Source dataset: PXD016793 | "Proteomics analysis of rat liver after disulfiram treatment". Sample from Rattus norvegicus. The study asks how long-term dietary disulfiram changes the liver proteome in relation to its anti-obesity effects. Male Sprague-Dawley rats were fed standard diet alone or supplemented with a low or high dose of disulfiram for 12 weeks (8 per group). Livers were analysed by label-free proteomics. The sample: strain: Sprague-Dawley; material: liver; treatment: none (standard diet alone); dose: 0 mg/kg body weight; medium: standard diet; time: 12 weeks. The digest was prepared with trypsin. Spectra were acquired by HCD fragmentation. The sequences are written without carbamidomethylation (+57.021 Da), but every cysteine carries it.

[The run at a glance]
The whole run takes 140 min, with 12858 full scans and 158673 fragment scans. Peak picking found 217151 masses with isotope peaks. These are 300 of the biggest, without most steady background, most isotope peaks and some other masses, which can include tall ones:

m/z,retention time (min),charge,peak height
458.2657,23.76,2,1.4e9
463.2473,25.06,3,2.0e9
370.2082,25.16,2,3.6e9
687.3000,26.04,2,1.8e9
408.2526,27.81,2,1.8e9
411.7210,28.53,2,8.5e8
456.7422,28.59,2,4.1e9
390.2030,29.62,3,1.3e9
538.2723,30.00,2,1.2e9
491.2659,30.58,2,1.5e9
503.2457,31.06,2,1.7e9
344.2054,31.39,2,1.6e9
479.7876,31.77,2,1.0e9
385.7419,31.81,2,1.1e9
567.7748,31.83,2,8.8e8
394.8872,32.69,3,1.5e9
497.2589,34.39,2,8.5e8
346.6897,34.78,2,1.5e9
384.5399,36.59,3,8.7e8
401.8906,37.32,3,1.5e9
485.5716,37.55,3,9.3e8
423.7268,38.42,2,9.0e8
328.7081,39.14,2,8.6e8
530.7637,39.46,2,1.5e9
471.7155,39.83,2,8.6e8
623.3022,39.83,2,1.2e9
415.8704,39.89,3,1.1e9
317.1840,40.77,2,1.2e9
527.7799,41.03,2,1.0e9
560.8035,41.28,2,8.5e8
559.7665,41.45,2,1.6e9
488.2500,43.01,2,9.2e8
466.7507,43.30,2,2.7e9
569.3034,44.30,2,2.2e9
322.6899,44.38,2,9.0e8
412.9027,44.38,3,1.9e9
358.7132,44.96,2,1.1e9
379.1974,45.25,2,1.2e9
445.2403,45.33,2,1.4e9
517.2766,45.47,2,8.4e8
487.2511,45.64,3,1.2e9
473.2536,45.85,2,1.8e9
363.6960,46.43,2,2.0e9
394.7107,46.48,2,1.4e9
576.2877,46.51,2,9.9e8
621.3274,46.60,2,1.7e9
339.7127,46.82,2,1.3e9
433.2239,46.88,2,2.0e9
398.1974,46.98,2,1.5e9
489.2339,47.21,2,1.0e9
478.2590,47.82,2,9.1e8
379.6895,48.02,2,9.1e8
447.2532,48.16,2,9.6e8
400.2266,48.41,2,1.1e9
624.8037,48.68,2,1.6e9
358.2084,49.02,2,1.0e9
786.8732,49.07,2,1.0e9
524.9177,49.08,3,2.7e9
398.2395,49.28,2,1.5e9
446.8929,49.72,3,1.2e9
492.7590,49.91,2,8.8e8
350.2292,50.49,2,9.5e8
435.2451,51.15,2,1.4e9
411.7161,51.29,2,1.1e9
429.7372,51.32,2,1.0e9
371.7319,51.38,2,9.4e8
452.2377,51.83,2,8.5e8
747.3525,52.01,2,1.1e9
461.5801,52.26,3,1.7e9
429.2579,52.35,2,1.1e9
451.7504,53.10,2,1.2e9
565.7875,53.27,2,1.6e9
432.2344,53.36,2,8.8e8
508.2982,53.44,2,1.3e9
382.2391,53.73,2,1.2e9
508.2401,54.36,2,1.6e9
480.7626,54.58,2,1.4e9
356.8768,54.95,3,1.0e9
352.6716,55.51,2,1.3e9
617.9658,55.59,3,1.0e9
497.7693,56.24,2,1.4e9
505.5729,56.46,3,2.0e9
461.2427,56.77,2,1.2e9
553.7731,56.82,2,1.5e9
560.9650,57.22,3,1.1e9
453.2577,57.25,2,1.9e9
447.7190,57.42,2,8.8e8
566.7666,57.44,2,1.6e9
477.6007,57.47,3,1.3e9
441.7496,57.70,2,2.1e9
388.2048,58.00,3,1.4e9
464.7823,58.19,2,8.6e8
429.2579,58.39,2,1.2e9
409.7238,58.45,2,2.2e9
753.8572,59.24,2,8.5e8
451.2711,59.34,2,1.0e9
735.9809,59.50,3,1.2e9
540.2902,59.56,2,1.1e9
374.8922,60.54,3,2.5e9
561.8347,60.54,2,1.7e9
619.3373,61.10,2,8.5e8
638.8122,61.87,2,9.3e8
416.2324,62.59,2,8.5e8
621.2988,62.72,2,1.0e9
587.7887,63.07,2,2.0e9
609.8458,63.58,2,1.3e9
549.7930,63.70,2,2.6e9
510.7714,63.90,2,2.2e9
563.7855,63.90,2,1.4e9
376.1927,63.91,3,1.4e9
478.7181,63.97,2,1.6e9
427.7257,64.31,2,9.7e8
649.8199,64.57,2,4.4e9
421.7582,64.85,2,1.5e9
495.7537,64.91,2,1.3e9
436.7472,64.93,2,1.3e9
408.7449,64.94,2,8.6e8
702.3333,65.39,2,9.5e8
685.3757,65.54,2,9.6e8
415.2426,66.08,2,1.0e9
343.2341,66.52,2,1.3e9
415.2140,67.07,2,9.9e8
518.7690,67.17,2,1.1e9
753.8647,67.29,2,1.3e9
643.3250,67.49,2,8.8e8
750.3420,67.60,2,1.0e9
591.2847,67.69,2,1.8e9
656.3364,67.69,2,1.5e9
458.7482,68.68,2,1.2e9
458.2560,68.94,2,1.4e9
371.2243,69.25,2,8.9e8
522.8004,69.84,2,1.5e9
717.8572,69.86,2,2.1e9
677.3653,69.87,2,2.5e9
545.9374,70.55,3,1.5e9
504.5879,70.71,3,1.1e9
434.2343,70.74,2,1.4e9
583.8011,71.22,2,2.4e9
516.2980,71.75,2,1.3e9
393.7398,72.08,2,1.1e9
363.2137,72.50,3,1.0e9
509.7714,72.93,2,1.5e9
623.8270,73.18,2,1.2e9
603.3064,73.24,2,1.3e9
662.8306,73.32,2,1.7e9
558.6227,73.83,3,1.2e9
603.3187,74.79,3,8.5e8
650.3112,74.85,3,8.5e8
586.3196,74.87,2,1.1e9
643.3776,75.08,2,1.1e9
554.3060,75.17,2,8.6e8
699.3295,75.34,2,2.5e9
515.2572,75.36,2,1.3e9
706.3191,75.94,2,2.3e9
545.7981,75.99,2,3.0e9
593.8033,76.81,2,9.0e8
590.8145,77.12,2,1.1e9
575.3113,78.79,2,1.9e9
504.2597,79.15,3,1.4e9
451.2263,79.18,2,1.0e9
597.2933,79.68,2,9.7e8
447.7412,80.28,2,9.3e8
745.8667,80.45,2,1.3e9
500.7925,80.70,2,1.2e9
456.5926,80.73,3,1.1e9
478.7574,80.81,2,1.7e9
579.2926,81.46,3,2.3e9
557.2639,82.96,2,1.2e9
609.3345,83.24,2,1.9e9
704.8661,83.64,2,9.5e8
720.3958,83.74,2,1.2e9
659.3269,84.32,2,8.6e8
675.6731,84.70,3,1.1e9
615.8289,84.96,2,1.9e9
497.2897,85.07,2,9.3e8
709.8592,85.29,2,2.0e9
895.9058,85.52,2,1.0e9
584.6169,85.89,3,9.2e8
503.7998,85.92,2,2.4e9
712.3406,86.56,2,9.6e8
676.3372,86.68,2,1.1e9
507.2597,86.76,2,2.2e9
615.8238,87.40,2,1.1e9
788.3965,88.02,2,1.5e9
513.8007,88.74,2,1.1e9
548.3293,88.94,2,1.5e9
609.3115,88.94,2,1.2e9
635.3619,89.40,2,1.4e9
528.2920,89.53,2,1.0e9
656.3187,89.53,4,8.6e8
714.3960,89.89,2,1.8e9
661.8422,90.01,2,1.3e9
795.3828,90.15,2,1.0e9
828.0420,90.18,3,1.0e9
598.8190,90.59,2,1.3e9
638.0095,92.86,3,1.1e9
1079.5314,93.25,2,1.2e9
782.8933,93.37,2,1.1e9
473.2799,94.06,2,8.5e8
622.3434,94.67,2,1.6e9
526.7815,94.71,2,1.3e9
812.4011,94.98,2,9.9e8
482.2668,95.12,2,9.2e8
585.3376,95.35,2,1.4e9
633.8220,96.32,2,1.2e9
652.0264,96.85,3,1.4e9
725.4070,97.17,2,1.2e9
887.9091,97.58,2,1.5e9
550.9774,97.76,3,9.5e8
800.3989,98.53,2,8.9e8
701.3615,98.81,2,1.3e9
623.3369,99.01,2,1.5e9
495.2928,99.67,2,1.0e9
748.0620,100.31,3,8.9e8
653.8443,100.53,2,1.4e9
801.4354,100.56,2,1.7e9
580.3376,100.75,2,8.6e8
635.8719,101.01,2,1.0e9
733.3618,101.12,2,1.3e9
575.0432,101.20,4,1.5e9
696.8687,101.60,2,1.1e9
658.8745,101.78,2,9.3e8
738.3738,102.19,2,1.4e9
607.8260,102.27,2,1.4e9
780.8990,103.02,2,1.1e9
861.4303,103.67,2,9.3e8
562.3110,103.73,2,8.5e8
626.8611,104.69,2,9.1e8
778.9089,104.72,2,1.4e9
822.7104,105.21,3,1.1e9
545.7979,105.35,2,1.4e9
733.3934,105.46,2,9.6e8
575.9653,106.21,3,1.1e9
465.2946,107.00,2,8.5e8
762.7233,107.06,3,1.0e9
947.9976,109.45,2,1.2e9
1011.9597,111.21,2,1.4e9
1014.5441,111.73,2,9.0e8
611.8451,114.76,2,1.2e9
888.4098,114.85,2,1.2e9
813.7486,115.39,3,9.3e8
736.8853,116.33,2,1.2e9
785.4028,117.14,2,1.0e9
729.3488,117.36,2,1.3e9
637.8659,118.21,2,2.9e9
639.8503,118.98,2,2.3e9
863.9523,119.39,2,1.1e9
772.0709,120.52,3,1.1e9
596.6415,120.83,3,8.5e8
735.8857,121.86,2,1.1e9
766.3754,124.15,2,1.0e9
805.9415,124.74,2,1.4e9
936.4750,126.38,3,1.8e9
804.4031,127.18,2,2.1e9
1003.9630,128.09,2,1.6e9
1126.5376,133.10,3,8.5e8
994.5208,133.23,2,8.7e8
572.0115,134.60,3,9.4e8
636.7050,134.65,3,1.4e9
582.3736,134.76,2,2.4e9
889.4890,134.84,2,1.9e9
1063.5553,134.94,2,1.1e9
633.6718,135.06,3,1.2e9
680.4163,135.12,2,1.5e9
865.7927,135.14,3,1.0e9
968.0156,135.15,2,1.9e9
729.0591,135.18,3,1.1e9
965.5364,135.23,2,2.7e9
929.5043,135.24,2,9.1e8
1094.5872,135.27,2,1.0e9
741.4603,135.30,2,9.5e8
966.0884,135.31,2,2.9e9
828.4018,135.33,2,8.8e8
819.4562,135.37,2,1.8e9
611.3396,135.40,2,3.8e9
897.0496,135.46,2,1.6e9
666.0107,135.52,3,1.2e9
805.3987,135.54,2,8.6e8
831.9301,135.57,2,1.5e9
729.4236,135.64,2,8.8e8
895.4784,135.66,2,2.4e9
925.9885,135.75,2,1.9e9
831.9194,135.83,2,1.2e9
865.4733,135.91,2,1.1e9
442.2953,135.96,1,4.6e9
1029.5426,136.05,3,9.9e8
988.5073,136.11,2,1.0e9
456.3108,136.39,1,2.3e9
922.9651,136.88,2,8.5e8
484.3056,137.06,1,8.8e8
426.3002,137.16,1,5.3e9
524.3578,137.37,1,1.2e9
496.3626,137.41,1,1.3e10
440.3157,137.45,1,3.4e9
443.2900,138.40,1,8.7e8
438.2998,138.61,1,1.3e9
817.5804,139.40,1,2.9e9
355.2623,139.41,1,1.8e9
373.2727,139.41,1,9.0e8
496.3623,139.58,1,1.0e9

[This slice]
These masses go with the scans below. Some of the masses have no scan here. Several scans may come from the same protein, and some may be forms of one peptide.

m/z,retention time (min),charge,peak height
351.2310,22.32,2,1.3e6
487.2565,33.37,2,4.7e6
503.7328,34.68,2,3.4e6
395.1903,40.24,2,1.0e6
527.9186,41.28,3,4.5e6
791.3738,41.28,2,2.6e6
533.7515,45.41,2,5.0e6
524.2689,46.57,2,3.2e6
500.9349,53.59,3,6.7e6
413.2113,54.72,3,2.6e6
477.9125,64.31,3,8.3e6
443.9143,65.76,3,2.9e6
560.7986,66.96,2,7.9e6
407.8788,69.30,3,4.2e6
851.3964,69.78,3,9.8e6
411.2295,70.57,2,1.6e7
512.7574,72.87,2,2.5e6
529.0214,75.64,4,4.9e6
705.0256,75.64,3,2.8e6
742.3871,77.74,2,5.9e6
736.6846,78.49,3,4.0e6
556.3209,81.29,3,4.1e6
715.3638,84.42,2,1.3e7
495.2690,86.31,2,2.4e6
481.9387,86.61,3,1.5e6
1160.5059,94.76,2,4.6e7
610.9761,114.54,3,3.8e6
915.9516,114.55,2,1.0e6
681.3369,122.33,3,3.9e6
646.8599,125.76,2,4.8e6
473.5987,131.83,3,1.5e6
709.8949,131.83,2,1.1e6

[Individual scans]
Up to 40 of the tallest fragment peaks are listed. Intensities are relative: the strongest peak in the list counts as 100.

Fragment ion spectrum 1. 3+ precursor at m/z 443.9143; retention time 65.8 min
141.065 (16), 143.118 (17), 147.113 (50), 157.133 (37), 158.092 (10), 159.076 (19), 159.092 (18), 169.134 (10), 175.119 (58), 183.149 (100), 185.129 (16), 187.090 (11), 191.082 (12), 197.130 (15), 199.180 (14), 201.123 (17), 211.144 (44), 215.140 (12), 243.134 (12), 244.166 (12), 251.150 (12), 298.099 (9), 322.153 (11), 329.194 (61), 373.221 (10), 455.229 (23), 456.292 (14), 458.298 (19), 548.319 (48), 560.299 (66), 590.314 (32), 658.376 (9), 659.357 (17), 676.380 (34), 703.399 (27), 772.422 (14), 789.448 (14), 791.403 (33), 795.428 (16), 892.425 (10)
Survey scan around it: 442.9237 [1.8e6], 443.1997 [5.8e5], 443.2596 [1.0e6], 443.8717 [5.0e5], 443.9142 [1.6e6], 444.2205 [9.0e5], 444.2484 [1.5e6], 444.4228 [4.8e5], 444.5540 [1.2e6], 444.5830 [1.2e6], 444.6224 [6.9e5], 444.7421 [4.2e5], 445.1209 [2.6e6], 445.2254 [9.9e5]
Best match: LPPLPPRDDGPR
Assignment confidence: probable, 90%
Also possible: -
Source protein: Cellular repressor of E1A-stimulated genes 1 (Creg1, B2GUX7)
Matched peaks:
ion	m/z
y1-NH3	158.092
y1	175.119
a2	183.149
b2	211.144
y3	329.194
y8²⁺	455.229
y10²⁺	560.299
internal-PLPPRD	676.380
y8-NH3	892.425

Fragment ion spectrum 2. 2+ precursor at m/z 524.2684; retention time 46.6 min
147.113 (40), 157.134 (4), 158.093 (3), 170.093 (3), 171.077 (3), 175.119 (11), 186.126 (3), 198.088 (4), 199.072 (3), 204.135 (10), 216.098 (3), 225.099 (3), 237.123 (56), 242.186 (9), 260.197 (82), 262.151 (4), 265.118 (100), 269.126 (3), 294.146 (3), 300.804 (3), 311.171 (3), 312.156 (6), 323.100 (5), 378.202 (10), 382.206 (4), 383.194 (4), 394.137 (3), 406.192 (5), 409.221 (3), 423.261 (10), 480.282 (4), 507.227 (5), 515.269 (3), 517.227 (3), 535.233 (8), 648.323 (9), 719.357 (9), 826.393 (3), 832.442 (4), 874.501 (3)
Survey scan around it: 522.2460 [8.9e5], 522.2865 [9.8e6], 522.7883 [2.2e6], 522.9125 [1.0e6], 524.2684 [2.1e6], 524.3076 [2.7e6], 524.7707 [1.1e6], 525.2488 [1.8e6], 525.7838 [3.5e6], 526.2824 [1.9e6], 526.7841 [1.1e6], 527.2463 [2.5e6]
Best match: QSLAIESDGK
Assignment confidence: confident, 99%
Also possible: -
Source protein: Phosphatidylcholine transfer protein (Pctp, P53809)
Matched peaks:
ion	m/z
y1	147.113
y2-H2O	186.126
b2-H2O	198.088
b2-NH3	199.072
y2	204.135
b2	216.098
b3-H2O	311.171
b3-NH3	312.156
b4-H2O	382.206
b4-NH3	383.194
y4	406.192
parent-H2O²⁺	515.269
y5-H2O	517.227
y5	535.233
y6	648.323
y7	719.357
b8-H2O	826.393
y8	832.442

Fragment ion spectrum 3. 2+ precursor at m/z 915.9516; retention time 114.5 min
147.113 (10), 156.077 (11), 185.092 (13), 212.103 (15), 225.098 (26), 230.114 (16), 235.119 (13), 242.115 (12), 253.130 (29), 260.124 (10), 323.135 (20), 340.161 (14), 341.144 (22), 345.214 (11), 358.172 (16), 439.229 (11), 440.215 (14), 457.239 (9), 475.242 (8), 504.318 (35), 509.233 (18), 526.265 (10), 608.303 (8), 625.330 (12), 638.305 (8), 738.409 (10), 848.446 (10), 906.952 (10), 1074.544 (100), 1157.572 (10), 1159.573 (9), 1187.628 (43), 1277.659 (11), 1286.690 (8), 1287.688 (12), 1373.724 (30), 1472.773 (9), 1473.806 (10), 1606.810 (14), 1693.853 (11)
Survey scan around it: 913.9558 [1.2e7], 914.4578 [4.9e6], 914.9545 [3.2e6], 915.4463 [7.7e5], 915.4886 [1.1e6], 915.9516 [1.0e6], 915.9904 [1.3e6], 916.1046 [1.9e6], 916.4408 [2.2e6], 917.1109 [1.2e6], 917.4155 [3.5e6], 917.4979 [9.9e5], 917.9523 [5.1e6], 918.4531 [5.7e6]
Best match: HSSLEGQDIILYWGGR
Assignment confidence: likely, 75%
Also possible: -
Source protein: Antigen-presenting glycoprotein CD1d (Cd1d, Q63493), if the peptide is right
Matched peaks:
ion	m/z
b2	225.098
y4	475.242
y5	638.305
parent-H2O²⁺	906.952
y11	1277.659
y14	1606.810
y15	1693.853

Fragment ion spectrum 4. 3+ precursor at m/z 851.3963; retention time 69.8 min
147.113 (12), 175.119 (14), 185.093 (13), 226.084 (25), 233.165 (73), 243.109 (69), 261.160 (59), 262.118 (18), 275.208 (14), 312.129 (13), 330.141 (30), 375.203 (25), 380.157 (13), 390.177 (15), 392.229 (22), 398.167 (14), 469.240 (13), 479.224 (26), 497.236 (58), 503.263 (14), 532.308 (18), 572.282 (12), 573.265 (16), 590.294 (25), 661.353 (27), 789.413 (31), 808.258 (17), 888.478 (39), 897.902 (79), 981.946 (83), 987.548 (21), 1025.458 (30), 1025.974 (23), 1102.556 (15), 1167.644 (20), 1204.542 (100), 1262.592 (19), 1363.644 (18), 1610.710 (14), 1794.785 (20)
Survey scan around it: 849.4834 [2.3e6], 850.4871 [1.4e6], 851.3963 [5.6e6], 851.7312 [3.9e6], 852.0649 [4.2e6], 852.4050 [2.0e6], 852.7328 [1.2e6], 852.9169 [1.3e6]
Best match: IFNQSPAPSSCTCDVVQEEQKK
Assignment confidence: confident, 99%
Also possible: -
Source protein: Transmembrane 6 superfamily member 2 (Tm6sf2, B0BNG2)
Matched peaks:
ion	m/z
y1	147.113
internal-SP	185.093
a2	233.165
internal-NQ	243.109
b2	261.160
internal-FN	262.118
y2	275.208
internal-NQS-H2O	312.129
internal-NQS	330.141
b3	375.203
internal-FNQ	390.177
b4	503.263
y4	532.308
b5-H2O	572.282
b5-NH3	573.265
b5	590.294
y5	661.353
y6	789.413
y7	888.478
y15²⁺	897.902
y17²⁺	981.946
y8	987.548
y18²⁺	1025.458
y10	1262.592
y11	1363.644
y13	1610.710
y15	1794.785

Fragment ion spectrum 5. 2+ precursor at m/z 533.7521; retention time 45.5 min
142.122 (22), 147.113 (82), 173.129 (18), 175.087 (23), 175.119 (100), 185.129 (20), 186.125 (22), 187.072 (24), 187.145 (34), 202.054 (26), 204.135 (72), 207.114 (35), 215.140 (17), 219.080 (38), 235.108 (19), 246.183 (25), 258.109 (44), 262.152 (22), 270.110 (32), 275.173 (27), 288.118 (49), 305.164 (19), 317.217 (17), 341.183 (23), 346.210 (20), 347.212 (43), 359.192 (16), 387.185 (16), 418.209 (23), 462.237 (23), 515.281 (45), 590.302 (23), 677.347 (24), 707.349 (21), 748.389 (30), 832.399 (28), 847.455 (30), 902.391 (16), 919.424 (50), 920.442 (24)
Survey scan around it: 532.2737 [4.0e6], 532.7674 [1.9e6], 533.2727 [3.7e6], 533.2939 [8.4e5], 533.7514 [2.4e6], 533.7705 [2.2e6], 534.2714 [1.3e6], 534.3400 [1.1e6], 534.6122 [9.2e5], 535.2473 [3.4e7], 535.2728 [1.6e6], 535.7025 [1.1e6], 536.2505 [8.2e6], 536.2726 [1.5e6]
Best match: FSNQQWEK
Assignment confidence: probable, 95%
Also possible: -
Source protein: Antigen-presenting glycoprotein CD1d (Cd1d, Q63493)
Matched peaks:
ion	m/z
y1	147.113
a2	207.114
b2	235.108
y3	462.237
y4	590.302
y6	832.399
b7-H2O	902.391
y7	919.424

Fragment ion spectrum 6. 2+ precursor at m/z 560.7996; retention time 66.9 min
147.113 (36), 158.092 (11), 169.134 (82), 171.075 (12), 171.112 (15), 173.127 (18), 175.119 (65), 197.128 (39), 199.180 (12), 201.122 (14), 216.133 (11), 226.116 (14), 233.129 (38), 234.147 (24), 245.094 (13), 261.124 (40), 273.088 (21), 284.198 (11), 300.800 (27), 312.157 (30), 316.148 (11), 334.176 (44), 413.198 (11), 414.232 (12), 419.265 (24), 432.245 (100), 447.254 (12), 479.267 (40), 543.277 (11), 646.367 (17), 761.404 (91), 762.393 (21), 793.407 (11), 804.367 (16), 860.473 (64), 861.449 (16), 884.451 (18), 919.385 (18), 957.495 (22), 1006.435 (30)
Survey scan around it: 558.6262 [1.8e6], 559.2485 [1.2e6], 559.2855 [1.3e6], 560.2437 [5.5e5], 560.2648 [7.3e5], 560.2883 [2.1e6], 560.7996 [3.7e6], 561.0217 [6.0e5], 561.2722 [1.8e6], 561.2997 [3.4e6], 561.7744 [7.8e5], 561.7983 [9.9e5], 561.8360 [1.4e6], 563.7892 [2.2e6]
Best match: YPVDTLPTSK
Assignment confidence: confident, 99%
Also possible: -
Source protein: Lysocardiolipin acyltransferase 1 (Lclat1, A0ABK0LNG8)
Matched peaks:
ion	m/z
y1	147.113
internal-PV-CO	169.134
internal-PV	197.128
y2-H2O	216.133
a2	233.129
y2	234.147
b2	261.124
internal-PVD	312.157
internal-VDT	316.148
y4-H2O	414.232
y4	432.245
y9²⁺	479.267
y7	761.404
y8	860.473

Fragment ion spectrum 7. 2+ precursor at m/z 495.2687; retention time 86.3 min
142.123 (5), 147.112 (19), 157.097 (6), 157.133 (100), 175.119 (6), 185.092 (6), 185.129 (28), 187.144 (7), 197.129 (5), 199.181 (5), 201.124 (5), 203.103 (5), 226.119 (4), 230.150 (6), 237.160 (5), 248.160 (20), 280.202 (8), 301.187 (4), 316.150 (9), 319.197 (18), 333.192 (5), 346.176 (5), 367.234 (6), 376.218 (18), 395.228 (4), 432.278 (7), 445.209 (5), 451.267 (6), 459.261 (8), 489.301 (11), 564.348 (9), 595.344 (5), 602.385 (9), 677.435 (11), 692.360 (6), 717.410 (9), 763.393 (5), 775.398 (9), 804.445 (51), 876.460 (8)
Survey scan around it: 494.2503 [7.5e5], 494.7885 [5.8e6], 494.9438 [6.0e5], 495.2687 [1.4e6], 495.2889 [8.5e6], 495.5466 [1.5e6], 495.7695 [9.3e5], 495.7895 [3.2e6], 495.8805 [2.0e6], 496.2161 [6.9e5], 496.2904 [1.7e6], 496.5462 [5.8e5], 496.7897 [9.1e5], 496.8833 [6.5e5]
Best match: LTAEELWK
Assignment confidence: probable, 90%
Also possible: -
Source protein: Small ribosomal subunit protein uS5m (Mrps5, D3ZYT2)
Matched peaks:
ion	m/z
y1	147.112
a2	187.144
b2-H2O	197.129
y2	333.192
y6	775.398
y7	876.460

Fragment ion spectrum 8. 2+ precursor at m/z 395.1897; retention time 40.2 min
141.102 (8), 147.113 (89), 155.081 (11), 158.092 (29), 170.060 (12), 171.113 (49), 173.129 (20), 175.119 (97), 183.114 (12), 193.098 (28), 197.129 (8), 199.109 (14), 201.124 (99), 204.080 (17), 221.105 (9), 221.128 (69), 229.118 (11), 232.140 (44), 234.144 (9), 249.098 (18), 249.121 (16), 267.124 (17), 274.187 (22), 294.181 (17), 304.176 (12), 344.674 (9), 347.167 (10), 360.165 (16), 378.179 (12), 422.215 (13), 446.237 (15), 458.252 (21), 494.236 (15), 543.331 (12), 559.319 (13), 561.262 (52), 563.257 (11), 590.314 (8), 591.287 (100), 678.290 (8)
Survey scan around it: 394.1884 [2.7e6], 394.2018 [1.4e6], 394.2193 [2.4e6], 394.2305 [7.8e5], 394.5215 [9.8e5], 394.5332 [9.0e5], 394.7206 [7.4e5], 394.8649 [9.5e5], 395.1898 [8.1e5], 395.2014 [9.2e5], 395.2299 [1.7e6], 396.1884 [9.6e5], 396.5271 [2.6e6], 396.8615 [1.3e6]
Best match: DLDVDGR
Assignment confidence: confident, 99%
Also possible: -
Source protein: Phosphatidylcholine transfer protein (Pctp, P53809)
Matched peaks:
ion	m/z
y1-NH3	158.092
y1	175.119
a2	201.124
b2	229.118
y2	232.140
y3	347.167
y4	446.237
y5	561.262

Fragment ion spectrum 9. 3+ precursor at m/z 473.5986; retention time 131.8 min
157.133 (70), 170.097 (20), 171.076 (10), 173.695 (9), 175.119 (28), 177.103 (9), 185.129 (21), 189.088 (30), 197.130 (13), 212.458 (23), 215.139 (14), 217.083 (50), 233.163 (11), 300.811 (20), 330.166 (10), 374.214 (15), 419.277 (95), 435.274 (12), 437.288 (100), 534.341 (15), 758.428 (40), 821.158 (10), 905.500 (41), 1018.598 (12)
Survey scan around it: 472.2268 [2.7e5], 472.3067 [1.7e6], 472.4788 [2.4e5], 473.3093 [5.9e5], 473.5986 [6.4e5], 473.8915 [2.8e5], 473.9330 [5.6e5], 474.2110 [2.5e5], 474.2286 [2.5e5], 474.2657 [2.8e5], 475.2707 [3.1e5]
Best match: ALSEIFSHVLFR
Assignment confidence: confident, 99%
Also possible: -
Source protein: Phosphatidylinositol 3-kinase regulatory subunit alpha (Pik3r1, A6I5C4)
Matched peaks:
ion	m/z
a2	157.133
y1	175.119
b2	185.129
internal-LSE	330.166
y3	435.274
y4	534.341
y6	758.428
y7	905.500

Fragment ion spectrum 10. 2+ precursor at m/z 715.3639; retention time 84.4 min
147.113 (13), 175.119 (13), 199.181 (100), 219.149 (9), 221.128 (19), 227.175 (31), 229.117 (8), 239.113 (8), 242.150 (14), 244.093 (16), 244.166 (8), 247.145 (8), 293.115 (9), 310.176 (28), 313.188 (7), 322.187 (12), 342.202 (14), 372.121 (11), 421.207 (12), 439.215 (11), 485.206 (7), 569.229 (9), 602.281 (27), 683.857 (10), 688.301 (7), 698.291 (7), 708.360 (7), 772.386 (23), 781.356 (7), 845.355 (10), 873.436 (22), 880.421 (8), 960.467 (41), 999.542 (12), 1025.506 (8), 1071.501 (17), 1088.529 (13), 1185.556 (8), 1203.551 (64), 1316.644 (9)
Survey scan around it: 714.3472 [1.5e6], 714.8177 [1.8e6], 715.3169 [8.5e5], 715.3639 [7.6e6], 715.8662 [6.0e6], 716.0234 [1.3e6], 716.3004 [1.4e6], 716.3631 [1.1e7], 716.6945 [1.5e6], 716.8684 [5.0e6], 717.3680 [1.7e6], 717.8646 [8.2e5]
Best match: LLDQSTGLYEYK
Assignment confidence: confident, 99%
Also possible: -
Source protein: Phosphatidylcholine transfer protein (Pctp, P53809)
Matched peaks:
ion	m/z
y1	147.113
a2	199.181
b2	227.175
internal-LD	229.117
internal-DQ	244.093
internal-YE	293.115
y2	310.176
b3	342.202
y3-H2O	421.207
y3	439.215
y4	602.281
y6	772.386
y7	873.436
y8	960.467
y9-NH3	1071.501
y9	1088.529
y10	1203.551
y11	1316.644

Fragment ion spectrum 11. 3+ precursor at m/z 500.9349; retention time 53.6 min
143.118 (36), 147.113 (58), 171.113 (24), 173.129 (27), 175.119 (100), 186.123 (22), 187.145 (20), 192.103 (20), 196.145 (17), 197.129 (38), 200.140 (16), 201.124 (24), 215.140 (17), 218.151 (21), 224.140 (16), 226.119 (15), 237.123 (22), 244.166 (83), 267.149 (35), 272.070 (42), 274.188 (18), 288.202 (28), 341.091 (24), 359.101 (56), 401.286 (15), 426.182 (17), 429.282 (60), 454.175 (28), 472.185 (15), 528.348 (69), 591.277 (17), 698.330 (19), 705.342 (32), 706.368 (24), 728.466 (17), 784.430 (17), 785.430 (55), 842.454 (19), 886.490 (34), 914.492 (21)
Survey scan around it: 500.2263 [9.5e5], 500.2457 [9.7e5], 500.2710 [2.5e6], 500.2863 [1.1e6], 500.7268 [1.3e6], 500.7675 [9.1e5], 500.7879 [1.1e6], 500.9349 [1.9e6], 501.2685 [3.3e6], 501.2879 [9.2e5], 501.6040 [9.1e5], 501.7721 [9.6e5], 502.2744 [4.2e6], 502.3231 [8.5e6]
Best match: QLLAEGNKEELEK
Assignment confidence: possible, 60%
Also possible: -
Source protein: Phosphoglucomutase 2 (Pgm2, F7FLB2), if the peptide is right
Matched peaks:
ion	m/z
y1	147.113
b2-H2O	224.140

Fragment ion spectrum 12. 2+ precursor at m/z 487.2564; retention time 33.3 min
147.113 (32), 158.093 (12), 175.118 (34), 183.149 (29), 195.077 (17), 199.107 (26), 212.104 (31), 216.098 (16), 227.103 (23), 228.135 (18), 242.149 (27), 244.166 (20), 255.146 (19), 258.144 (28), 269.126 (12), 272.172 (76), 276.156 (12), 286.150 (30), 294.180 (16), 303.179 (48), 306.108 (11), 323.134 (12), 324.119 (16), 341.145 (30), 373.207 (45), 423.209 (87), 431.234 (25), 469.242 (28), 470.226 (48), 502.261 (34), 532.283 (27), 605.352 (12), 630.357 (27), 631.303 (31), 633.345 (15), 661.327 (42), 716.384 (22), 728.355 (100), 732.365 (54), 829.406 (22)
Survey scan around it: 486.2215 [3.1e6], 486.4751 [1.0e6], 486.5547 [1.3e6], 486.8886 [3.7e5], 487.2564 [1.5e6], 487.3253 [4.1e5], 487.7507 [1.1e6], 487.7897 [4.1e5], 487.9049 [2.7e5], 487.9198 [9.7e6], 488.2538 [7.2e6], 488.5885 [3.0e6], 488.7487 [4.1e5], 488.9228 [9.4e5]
Best match: GALAETGAGAR
Assignment confidence: likely, 80%
Also possible: QLAETQQR [unlikely, 15%]
Another sequence also explains some of the peaks.
Source protein: Small ribosomal subunit protein uS5m (Mrps5, D3ZYT2), if the peptide is right
Matched peaks (best match):
ion	m/z
y1-NH3	158.093
y1	175.118
b3	242.149
y3-NH3	286.150
y3	303.179
y5	431.234
y6	532.283
y7	661.327
b9	728.355
y8	732.365
Apparently also in the isolation window: ERHPLTPETEPR, charge 3, m/z 487.92; its peaks: y2 272.172, b3 423.209, y4 502.261, y5 631.303, b5 633.345, y7 829.406

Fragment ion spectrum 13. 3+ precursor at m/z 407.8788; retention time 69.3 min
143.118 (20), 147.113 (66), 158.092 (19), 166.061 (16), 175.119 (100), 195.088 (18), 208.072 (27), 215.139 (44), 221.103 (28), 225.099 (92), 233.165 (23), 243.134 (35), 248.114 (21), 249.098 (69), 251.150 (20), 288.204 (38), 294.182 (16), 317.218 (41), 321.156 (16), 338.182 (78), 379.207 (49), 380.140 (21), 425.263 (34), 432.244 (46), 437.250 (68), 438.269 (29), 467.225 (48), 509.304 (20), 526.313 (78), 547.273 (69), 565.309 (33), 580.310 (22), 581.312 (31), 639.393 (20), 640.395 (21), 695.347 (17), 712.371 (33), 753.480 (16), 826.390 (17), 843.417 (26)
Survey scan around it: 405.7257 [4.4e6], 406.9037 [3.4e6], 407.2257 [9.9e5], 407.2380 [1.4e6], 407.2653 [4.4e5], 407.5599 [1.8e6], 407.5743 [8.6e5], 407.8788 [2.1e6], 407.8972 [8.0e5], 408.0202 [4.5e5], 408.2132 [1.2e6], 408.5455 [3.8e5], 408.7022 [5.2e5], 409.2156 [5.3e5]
Best match: LQHMFQVYR
Assignment confidence: confident, 99%
Also possible: -
Source protein: Antigen-presenting glycoprotein CD1d (Cd1d, Q63493)
Matched peaks:
ion	m/z
y1-NH3	158.092
y1	175.119
y2-NH3	321.156
y2	338.182
b3	379.207
y3	437.250
y4	565.309
y5-NH3	695.347
y5	712.371
y6-NH3	826.390
y6	843.417
Apparently also in the isolation window: SHLEIITHLR, charge 3, m/z 406.90; its peaks: b2 225.099, y2 288.204, y3 425.263, b4 467.225, y4 526.313, b5 580.310, y5 639.393

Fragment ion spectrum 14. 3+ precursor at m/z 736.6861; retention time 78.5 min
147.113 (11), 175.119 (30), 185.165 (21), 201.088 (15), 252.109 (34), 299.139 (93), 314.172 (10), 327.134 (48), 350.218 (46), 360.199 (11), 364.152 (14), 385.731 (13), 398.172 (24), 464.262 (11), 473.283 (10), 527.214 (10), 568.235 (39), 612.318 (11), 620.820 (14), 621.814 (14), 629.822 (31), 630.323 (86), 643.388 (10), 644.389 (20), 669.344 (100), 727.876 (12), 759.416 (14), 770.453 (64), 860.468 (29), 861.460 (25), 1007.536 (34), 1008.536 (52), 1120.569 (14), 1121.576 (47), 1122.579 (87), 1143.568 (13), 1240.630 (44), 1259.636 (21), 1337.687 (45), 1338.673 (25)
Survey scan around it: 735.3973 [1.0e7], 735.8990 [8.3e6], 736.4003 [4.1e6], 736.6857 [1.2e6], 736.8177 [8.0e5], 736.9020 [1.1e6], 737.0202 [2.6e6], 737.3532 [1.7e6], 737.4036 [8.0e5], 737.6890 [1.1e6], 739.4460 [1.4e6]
Best match: YYAELCAPPGNSDPEQLKR
Assignment confidence: probable, 90%
Also possible: -
Source protein: Phosphoglucomutase 2 (Pgm2, F7FLB2)
Matched peaks:
ion	m/z
y1	175.119
a2	299.139
internal-AEL	314.172
b2	327.134
internal-YAE	364.152
y6²⁺	385.731
b3	398.172
b4	527.214
internal-PPGNSD	568.235
y11²⁺	620.820
y12²⁺	669.344
y6	770.453
y10	1143.568
y11	1240.630
y12	1337.687
Apparently also in the isolation window: LVHNFTDAVIQGR, charge 2, m/z 735.40; its peaks: b3 350.218, y3 360.199, b4 464.262, y4 473.283, y6 643.388, y10 1120.569

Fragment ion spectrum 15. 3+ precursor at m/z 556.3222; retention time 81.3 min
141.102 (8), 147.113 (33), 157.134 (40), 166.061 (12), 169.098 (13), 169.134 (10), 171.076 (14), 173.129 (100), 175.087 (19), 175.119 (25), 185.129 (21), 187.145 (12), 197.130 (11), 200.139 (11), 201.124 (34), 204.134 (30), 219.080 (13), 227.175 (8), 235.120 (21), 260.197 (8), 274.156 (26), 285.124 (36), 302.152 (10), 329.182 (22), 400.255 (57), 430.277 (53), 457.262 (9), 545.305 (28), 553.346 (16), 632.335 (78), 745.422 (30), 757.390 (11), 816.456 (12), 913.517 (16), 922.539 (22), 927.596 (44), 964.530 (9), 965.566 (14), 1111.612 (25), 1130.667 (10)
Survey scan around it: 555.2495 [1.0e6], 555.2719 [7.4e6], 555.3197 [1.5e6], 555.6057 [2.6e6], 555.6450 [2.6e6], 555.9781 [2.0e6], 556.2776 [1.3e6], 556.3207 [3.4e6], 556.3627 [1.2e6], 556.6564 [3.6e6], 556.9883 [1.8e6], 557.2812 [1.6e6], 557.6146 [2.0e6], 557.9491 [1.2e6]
Best match: SLQVKPTPALSDGVVR
Assignment confidence: confident, 99%
Also possible: -
Source protein: G-rich sequence factor 1 (Grsf1, A0A8I6G4I5)
Matched peaks:
ion	m/z
internal-PA-CO	141.102
internal-AL-CO	157.134
internal-PA	169.098
a2	173.129
y1	175.119
internal-AL	185.129
b2	201.124
b3	329.182
y4	430.277
y9²⁺	457.262
y5	545.305
y6	632.335
y7	745.422
y8	816.456
y9	913.517
b9	922.539
y11	1111.612

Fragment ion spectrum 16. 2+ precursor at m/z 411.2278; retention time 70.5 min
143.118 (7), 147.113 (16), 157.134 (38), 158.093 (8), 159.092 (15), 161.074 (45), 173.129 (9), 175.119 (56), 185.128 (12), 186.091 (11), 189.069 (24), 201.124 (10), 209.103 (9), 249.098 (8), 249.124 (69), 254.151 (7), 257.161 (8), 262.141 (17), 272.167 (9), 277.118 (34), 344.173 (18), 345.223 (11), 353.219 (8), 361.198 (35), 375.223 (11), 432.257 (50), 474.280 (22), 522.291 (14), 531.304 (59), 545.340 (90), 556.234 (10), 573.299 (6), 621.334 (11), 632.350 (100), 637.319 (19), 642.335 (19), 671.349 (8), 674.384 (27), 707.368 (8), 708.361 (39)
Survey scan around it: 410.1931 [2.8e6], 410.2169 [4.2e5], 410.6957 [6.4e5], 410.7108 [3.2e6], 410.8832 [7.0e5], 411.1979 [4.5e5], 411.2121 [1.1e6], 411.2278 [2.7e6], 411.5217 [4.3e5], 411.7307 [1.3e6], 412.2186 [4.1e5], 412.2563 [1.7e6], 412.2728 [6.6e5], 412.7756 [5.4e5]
Best match: FEISAVR
Assignment confidence: confident, 99%
Also possible: -
Source protein: Phosphoglucomutase 2 (Pgm2, F7FLB2)
Matched peaks:
ion	m/z
y1-NH3	158.093
y1	175.119
a2	249.124
y2-NH3	257.161
b2	277.118
y3	345.223
y4	432.257
y5	545.340
y6	674.384

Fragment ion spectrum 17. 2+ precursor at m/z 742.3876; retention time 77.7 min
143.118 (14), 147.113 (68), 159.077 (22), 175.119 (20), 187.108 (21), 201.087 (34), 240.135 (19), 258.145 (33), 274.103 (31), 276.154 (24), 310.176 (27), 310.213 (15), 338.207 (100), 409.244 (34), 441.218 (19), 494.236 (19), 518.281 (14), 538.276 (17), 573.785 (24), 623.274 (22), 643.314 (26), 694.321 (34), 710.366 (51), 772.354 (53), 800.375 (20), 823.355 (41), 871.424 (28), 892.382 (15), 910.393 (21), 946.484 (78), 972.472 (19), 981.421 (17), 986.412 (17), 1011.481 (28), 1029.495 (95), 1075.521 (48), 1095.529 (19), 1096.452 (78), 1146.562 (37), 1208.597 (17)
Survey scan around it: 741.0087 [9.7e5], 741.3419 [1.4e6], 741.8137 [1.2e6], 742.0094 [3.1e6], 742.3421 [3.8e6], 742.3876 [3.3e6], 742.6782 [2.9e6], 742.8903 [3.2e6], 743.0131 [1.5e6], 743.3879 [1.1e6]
Best match: [Gln->pyro-Glu]-QLLAEGNKEELEK
Assignment confidence: confident, 99%
Also possible: -
Source protein: Phosphoglucomutase 2 (Pgm2, F7FLB2)
Matched peaks:
ion	m/z
y1	147.113
y2-H2O	258.145
y2	276.154
a3	310.213
b3	338.207
b4	409.244
y4	518.281
y10²⁺	573.785
y8	946.484
y9	1075.521
b10	1095.529
y10	1146.562
Apparently also in the isolation window: GLGHEEAESADVGTVETTMYK, charge 3, m/z 742.01; its peaks: y2 310.176, y3 441.218, b5 494.236, b6 623.274, y5 643.314, y6 772.354, b8 823.355, y7 871.424, b9 910.393, y8 972.472, b10 981.421, y9 1029.495, b11 1096.452

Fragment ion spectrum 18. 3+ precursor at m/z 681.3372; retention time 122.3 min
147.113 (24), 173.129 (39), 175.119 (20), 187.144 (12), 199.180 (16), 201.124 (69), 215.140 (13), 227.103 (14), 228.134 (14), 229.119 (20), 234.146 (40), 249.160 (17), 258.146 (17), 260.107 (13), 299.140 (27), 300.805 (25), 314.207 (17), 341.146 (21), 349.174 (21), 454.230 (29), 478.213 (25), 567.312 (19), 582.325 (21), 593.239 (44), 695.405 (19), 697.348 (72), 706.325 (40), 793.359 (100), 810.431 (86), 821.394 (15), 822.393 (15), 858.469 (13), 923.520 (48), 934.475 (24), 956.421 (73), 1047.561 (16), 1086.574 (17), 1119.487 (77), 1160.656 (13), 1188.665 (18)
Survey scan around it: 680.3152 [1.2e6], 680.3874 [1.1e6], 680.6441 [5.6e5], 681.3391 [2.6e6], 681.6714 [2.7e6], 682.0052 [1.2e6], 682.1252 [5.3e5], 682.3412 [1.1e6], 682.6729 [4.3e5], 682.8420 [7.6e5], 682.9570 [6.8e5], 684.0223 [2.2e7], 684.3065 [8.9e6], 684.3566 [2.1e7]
Best match: DLKPENLLYYSLDEDSK
Assignment confidence: confident, 99%
Also possible: -
Source protein: Calcium/calmodulin-dependent protein kinase type 1 (Camk1, Q63450)
Matched peaks:
ion	m/z
y1	147.113
a2	201.124
internal-PE	227.103
internal-NL	228.134
b2	229.119
y2	234.146
internal-PEN	341.146
y3	349.174
internal-PENL	454.230
y4	478.213
internal-PENLL	567.312
y5	593.239
b6	697.348
y6	706.325
y7	793.359
b7	810.431
b8	923.520
y8	956.421
b9	1086.574
y9	1119.487

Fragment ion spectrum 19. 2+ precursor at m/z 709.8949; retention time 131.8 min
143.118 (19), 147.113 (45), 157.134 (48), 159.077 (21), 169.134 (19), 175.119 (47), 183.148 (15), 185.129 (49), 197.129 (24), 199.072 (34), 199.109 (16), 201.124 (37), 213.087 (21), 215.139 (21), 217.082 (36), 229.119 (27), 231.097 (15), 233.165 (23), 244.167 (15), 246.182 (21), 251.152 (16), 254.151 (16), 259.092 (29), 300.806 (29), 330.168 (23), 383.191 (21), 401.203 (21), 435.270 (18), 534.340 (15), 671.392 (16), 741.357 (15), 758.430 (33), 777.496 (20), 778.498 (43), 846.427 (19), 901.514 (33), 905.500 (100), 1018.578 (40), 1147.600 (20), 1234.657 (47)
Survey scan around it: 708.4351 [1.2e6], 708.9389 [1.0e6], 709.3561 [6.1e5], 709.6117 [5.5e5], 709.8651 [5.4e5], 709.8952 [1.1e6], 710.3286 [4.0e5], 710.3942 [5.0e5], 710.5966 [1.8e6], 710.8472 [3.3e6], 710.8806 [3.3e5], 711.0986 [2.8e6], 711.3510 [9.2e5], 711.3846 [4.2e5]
Same neutral mass as scan 9, at another charge and at about the same time. The peaks in common include scan 9's b2, y1, y3, y4, y6 and y7.
Best match: ALSEIFSHVLFR
Assignment confidence: confident, 99%
Also possible: -
Source protein: Phosphatidylinositol 3-kinase regulatory subunit alpha (Pik3r1, A6I5C4)
Matched peaks:
ion	m/z
a2	157.134
y1	175.119
b2	185.129
internal-SE-H2O	199.072
internal-LS	201.124
internal-SE	217.082
a3	244.167
b3-H2O	254.151
internal-LSE	330.168
b4-H2O	383.191
b4	401.203
y3	435.270
y4	534.340
y5	671.392
y6	758.430
y7	905.500
y8	1018.578
y10	1234.657

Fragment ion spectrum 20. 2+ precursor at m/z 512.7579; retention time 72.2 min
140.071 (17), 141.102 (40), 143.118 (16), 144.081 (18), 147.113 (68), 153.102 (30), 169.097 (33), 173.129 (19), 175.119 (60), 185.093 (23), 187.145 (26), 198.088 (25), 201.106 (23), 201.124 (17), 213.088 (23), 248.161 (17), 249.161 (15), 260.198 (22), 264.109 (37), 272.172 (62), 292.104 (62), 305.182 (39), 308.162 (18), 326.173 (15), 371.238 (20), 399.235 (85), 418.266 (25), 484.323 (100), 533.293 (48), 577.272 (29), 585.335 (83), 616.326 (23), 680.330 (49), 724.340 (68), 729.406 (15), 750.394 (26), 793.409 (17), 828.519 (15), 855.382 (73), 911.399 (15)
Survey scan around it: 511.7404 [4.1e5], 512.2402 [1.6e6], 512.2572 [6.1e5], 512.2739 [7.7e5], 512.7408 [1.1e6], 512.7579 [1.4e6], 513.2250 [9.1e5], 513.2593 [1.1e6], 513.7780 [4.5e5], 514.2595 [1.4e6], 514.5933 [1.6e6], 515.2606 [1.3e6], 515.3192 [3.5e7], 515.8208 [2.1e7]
Best match: no confident match
Several fragments fit a peptide of similar m/z: ETLM[Oxidation]DLGTK, charge 2, m/z 512.26; its peaks: y1 147.113, y2 248.161, y3 305.182, y4 418.266, y5 533.293, y6 680.330, y7 793.409

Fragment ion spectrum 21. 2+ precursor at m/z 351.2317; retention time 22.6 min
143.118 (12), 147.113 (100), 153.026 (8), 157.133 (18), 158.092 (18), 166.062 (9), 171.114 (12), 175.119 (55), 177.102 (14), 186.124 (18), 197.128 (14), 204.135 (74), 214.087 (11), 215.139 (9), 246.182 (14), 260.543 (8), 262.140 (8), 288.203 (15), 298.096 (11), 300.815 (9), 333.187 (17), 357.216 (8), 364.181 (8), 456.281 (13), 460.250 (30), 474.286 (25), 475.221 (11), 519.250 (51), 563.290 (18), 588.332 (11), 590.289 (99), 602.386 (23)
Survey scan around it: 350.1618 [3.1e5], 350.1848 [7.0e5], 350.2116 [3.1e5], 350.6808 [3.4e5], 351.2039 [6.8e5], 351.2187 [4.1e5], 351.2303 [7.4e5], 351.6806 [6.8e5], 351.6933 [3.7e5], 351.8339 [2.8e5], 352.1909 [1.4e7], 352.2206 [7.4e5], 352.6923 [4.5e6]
Best match: unidentified

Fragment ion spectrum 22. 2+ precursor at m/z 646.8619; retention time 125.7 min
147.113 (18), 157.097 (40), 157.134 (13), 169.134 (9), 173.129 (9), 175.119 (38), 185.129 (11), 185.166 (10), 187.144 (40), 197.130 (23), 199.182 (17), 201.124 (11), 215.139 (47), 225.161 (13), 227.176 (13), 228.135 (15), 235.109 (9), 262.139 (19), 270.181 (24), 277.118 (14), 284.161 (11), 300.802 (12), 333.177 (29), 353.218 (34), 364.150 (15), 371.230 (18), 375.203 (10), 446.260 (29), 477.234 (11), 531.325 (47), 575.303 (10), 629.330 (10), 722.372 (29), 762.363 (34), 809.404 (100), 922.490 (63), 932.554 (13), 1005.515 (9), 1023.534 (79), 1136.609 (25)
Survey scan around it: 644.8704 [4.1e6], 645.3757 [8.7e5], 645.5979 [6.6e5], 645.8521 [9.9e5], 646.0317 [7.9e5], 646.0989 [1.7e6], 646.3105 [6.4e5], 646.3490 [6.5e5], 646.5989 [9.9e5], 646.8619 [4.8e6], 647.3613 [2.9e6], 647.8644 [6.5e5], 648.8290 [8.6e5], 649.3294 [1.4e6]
Best match: GVLTLSFELADK
Assignment confidence: confident, 99%
Also possible: -
Source protein: Phosphoglucomutase 2 (Pgm2, F7FLB2)
Matched peaks:
ion	m/z
y1	147.113
b2	157.097
internal-LA-CO	157.134
internal-LS-CO	173.129
internal-LA	185.129
internal-LT-CO	187.144
internal-LT-H2O	197.130
internal-LS	201.124
internal-LT	215.139
internal-SF	235.109
y2	262.139
b3	270.181
internal-FE	277.118
y3	333.177
b4-H2O	353.218
internal-SFE	364.150
b4	371.230
y4	446.260
internal-LSFE	477.234
y5	575.303
y6	722.372
y7	809.404
y8	922.490
y9-H2O	1005.515
y9	1023.534
y10	1136.609

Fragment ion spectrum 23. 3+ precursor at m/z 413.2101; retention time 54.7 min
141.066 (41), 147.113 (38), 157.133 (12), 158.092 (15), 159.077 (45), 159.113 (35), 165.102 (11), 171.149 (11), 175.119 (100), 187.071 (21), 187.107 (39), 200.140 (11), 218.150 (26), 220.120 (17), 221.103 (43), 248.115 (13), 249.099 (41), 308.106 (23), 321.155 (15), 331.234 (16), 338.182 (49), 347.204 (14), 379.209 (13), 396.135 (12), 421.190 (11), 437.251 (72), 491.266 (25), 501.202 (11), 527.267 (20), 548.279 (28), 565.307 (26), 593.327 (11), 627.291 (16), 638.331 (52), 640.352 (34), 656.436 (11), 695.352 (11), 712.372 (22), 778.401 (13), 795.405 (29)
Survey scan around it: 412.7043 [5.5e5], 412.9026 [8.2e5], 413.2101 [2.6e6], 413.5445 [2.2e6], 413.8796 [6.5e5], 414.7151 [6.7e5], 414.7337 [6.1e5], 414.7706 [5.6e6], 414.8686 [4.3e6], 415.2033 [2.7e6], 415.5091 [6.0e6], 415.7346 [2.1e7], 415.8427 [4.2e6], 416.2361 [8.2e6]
Against scan 13, the neutral mass is about 15.99 Da heavier. Recurring here: scan 13's b3, y1, y2, y3, y4 and y5.
Best match: LQHM[Oxidation]FQVYR
Assignment confidence: confident, 99%
Also possible: -
Source protein: Antigen-presenting glycoprotein CD1d (Cd1d, Q63493)
Matched peaks:
ion	m/z
y1-NH3	158.092
y1	175.119
y2-NH3	321.155
y2	338.182
b3	379.209
y3	437.251
y4-NH3	548.279
y4	565.307
y5-NH3	695.352
y5	712.372

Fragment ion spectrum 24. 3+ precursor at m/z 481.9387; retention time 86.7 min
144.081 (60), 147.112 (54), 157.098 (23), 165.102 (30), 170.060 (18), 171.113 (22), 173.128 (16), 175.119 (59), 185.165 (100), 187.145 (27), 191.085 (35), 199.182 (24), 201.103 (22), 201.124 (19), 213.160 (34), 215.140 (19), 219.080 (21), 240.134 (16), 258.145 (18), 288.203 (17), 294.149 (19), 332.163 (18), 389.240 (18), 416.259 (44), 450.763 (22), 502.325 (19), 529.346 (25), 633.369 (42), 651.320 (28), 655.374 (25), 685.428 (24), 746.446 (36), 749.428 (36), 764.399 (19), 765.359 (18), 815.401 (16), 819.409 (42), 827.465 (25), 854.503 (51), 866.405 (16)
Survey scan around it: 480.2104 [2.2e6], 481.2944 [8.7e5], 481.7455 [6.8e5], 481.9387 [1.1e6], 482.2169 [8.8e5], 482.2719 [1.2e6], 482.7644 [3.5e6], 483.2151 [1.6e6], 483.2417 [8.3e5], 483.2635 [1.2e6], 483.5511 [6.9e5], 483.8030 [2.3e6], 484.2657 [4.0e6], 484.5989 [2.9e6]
Best match: M[Oxidation]NSIKPDLIQLR
Assignment confidence: likely, 75%
Also possible: -
Source protein: Phosphatidylinositol 3-kinase regulatory subunit alpha (Pik3r1, A6I5C4) (or a close relative), if the peptide is right
Matched peaks:
ion	m/z
y1	175.119
y2	288.203
y3	416.259
y4	529.346
y7	854.503
Apparently also in the isolation window: M[Oxidation]AIMLLEK, charge 2, m/z 482.76; its peaks: y1 147.112, b2 219.080, b3 332.163, y3 389.240, y4 502.325, y6 746.446

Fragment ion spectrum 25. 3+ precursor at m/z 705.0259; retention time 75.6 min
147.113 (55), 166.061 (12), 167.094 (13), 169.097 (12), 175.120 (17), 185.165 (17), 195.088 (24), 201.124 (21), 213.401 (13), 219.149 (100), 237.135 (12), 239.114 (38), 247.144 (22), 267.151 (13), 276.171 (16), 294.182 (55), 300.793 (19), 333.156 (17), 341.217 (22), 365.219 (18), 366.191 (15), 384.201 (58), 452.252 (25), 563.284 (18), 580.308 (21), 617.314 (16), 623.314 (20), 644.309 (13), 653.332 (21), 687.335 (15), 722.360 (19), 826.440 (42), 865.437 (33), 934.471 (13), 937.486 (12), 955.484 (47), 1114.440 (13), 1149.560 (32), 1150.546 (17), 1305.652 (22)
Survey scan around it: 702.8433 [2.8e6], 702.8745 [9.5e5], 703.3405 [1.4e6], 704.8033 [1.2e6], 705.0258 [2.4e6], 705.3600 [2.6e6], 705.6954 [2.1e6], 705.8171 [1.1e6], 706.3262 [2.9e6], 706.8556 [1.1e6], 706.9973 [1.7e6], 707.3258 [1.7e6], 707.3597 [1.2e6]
Best match: FVHTSVHGVGHEFVQSAFK
Assignment confidence: confident, 99%
Also possible: -
Source protein: Phosphoglucomutase 2 (Pgm2, F7FLB2)
Matched peaks:
ion	m/z
y1	147.113
internal-HG-CO	167.094
internal-HG	195.088
a2	219.149
internal-VH	237.135
internal-HT	239.114
b2	247.144
y2-H2O	276.171
y2	294.182
y3	365.219
b3-H2O	366.191
b3	384.201
y4	452.252
y5-NH3	563.284
y5	580.308
b12²⁺	644.309
y12²⁺	653.332
y7	826.440
b8	865.437
y8-H2O	937.486
y8	955.484
y10	1149.560
y12	1305.652

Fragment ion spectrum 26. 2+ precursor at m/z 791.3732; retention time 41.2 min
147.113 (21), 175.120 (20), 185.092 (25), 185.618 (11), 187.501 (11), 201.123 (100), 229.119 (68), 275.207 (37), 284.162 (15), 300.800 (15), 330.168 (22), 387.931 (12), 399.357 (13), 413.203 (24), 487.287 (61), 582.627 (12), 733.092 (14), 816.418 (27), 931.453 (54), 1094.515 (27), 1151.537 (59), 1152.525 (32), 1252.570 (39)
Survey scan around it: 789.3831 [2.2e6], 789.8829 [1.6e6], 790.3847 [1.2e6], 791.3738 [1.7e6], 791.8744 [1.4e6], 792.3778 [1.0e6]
Best match: DLTTGYDSNQPDKK
Assignment confidence: confident, 99%
Also possible: -
Source protein: Phosphoglucomutase 2 (Pgm2, F7FLB2)
Matched peaks:
ion	m/z
y1	147.113
a2	201.123
b2	229.119
y2	275.207
b3	330.168
b4-H2O	413.203
y4	487.287
y7	816.418
y8	931.453
y9	1094.515
y10	1151.537
y11	1252.570

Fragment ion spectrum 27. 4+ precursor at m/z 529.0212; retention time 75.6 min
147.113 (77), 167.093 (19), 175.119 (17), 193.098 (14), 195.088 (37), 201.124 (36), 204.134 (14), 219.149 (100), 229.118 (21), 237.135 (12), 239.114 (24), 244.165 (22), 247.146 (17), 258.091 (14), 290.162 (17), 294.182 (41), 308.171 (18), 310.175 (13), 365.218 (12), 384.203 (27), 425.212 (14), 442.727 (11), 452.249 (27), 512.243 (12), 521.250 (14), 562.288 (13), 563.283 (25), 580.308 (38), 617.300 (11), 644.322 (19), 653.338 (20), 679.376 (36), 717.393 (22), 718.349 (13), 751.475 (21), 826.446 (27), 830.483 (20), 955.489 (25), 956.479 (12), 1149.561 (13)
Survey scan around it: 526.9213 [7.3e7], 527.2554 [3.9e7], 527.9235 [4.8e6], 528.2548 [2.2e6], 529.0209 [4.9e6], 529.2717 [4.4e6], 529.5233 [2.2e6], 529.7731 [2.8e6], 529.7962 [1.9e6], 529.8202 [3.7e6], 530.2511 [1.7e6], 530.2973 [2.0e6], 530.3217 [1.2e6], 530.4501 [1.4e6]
The same neutral mass as scan 25, in a different charge state and at about the same time. Shared peaks include scan 25's y2, y3, y4, y5, y7, y8, y10 and y12²⁺.
Best match: FVHTSVHGVGHEFVQSAFK
Assignment confidence: confident, 99%
Also possible: -
Source protein: Phosphoglucomutase 2 (Pgm2, F7FLB2)
Matched peaks:
ion	m/z
y1	147.113
internal-HG-CO	167.093
internal-HG	195.088
a2	219.149
internal-VH	237.135
internal-HT	239.114
b2	247.146
y2	294.182
y3	365.218
b3	384.203
internal-VHTS	425.212
y4	452.249
y5-NH3	563.283
y5	580.308
y12²⁺	653.338
y6	679.376
y7	826.446
y8	955.489
y10	1149.561

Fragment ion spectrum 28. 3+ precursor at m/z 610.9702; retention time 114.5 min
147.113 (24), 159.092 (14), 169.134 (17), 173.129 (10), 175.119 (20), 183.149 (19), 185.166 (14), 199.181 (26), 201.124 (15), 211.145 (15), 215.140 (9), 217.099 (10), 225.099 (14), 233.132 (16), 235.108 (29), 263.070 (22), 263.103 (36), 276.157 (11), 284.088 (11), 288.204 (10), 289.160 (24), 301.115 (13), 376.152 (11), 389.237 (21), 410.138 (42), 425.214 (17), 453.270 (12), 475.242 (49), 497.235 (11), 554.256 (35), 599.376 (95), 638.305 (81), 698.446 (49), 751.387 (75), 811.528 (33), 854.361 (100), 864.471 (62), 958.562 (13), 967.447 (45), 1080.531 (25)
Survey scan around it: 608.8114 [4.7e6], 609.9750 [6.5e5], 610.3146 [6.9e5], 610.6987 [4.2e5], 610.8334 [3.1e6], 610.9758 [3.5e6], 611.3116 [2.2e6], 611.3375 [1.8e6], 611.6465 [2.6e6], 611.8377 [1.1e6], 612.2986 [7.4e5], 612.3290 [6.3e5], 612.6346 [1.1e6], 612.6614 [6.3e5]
Best match: HSSLEGQDIILYWGGR
Assignment confidence: probable, 90%
Also possible: -
Source protein: Antigen-presenting glycoprotein CD1d (Cd1d, Q63493)
Matched peaks:
ion	m/z
imm. W	159.092
internal-SL-CO	173.129
y1	175.119
internal-SL	201.124
b2	225.099
y3	289.160
internal-GQD	301.115
b4	425.214
y4	475.242
b5	554.256
y5	638.305
y6	751.387
b8	854.361
y7	864.471
b9	967.447
b10	1080.531

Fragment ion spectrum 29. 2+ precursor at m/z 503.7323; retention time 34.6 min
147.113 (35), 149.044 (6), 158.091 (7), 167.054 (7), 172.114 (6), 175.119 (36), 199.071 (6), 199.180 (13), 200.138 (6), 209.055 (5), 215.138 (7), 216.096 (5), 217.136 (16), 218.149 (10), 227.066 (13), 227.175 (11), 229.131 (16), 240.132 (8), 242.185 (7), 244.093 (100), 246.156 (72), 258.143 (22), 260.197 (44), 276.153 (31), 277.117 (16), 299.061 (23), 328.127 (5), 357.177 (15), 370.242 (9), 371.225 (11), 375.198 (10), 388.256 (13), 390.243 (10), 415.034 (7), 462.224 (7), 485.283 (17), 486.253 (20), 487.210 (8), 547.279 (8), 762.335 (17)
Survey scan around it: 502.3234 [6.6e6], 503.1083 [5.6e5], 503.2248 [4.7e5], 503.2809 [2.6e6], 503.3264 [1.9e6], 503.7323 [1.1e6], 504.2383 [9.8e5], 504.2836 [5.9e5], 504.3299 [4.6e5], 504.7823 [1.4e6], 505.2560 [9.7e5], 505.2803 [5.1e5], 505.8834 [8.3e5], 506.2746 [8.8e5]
Best match: MLNADEGTR
Assignment confidence: probable, 90%
Also possible: -
Source protein: Antigen-presenting glycoprotein CD1d (Cd1d, Q63493)
Matched peaks:
ion	m/z
y1-NH3	158.091
y1	175.119
a2	217.136
y4	462.224
y7	762.335

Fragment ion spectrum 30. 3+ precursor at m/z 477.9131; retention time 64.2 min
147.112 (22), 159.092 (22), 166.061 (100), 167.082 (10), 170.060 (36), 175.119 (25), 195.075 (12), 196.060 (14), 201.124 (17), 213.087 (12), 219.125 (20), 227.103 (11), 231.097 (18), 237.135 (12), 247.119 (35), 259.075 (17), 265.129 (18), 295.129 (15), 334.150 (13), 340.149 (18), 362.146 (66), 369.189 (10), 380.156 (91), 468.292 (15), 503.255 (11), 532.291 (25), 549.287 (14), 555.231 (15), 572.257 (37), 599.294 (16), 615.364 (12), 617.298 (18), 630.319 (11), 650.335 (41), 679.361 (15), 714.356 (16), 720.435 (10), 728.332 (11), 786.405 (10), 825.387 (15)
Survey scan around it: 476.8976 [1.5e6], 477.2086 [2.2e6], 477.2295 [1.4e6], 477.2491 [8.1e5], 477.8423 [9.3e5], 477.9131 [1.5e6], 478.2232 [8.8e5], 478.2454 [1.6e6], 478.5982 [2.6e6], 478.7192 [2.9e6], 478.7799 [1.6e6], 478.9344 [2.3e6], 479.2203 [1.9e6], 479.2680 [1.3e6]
Best match: WDRNPLTSESVK
Assignment confidence: probable, 90%
Also possible: -
Source protein: Phosphoglucomutase 2 (Pgm2, F7FLB2)
Matched peaks:
ion	m/z
y1	147.112
imm. W	159.092
y5	549.287
b4-NH3	555.231
b4	572.257
y6	650.335
Apparently also in the isolation window: KIHIDLPNEQAR, charge 3, m/z 478.60; its peaks: y1 175.119, y4 503.255, y5 617.298, y6 714.356, b6 720.435

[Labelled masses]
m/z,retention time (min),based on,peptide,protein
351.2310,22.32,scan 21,not assigned,-
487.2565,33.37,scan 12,GALAETGAGAR (uncertain),"Mrps5, if the peptide is right"
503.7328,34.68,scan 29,MLNADEGTR,Cd1d
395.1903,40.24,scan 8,DLDVDGR,Pctp
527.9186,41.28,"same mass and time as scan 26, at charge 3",DLTTGYDSNQPDKK,Pgm2
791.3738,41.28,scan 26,DLTTGYDSNQPDKK,Pgm2
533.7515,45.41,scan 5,FSNQQWEK,Cd1d
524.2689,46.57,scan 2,QSLAIESDGK,Pctp
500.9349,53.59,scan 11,QLLAEGNKEELEK (uncertain),"Pgm2, if the peptide is right"
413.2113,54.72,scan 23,LQHM[Oxidation]FQVYR,Cd1d
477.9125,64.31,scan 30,WDRNPLTSESVK,Pgm2
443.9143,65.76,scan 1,LPPLPPRDDGPR,Creg1
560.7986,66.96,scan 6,YPVDTLPTSK,Lclat1
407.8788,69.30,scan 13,LQHMFQVYR,Cd1d
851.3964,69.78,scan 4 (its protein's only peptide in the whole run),IFNQSPAPSSCTCDVVQEEQKK,Tm6sf2 (rests on one peptide)
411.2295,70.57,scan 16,FEISAVR,Pgm2
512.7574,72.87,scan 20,not assigned,-
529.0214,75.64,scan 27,FVHTSVHGVGHEFVQSAFK,Pgm2
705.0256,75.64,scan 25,FVHTSVHGVGHEFVQSAFK,Pgm2
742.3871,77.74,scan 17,[Gln->pyro-Glu]-QLLAEGNKEELEK,Pgm2
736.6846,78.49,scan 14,YYAELCAPPGNSDPEQLKR,Pgm2
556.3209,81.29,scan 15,SLQVKPTPALSDGVVR,Grsf1
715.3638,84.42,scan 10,LLDQSTGLYEYK,Pctp
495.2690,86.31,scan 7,LTAEELWK,Mrps5
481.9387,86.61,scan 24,M[Oxidation]NSIKPDLIQLR (uncertain),"Pik3r1 (or a close relative), if the peptide is right"
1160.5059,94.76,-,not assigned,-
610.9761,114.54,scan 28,HSSLEGQDIILYWGGR,Cd1d
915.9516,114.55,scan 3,HSSLEGQDIILYWGGR (uncertain),"Cd1d, if the peptide is right"
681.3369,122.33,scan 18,DLKPENLLYYSLDEDSK,Camk1
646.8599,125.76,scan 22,GVLTLSFELADK,Pgm2
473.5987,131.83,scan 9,ALSEIFSHVLFR,Pik3r1
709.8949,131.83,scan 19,ALSEIFSHVLFR,Pik3r1

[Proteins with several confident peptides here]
- Scans 2, 8 and 10: 3 peptides of Phosphatidylcholine transfer protein (Pctp, P53809). These scans cover residues 44-55, 122-128 and 157-166 of its 214 residues.
- Scans 5, 13, 23, 28 and 29: 4 peptides of Antigen-presenting glycoprotein CD1d (Cd1d, Q63493). These scans cover residues 75-91, 166-174 and 284-299 of its 336 residues. Scan 3 may belong here too.
- Scans 14, 16, 17, 22, 25, 26, 27 and 30: 7 peptides of Phosphoglucomutase 2 (Pgm2, F7FLB2). These scans cover residues 56-80, 281-299, 332-343, 544-564 and 599-617 of its 643 residues. Scan 11 may belong here too.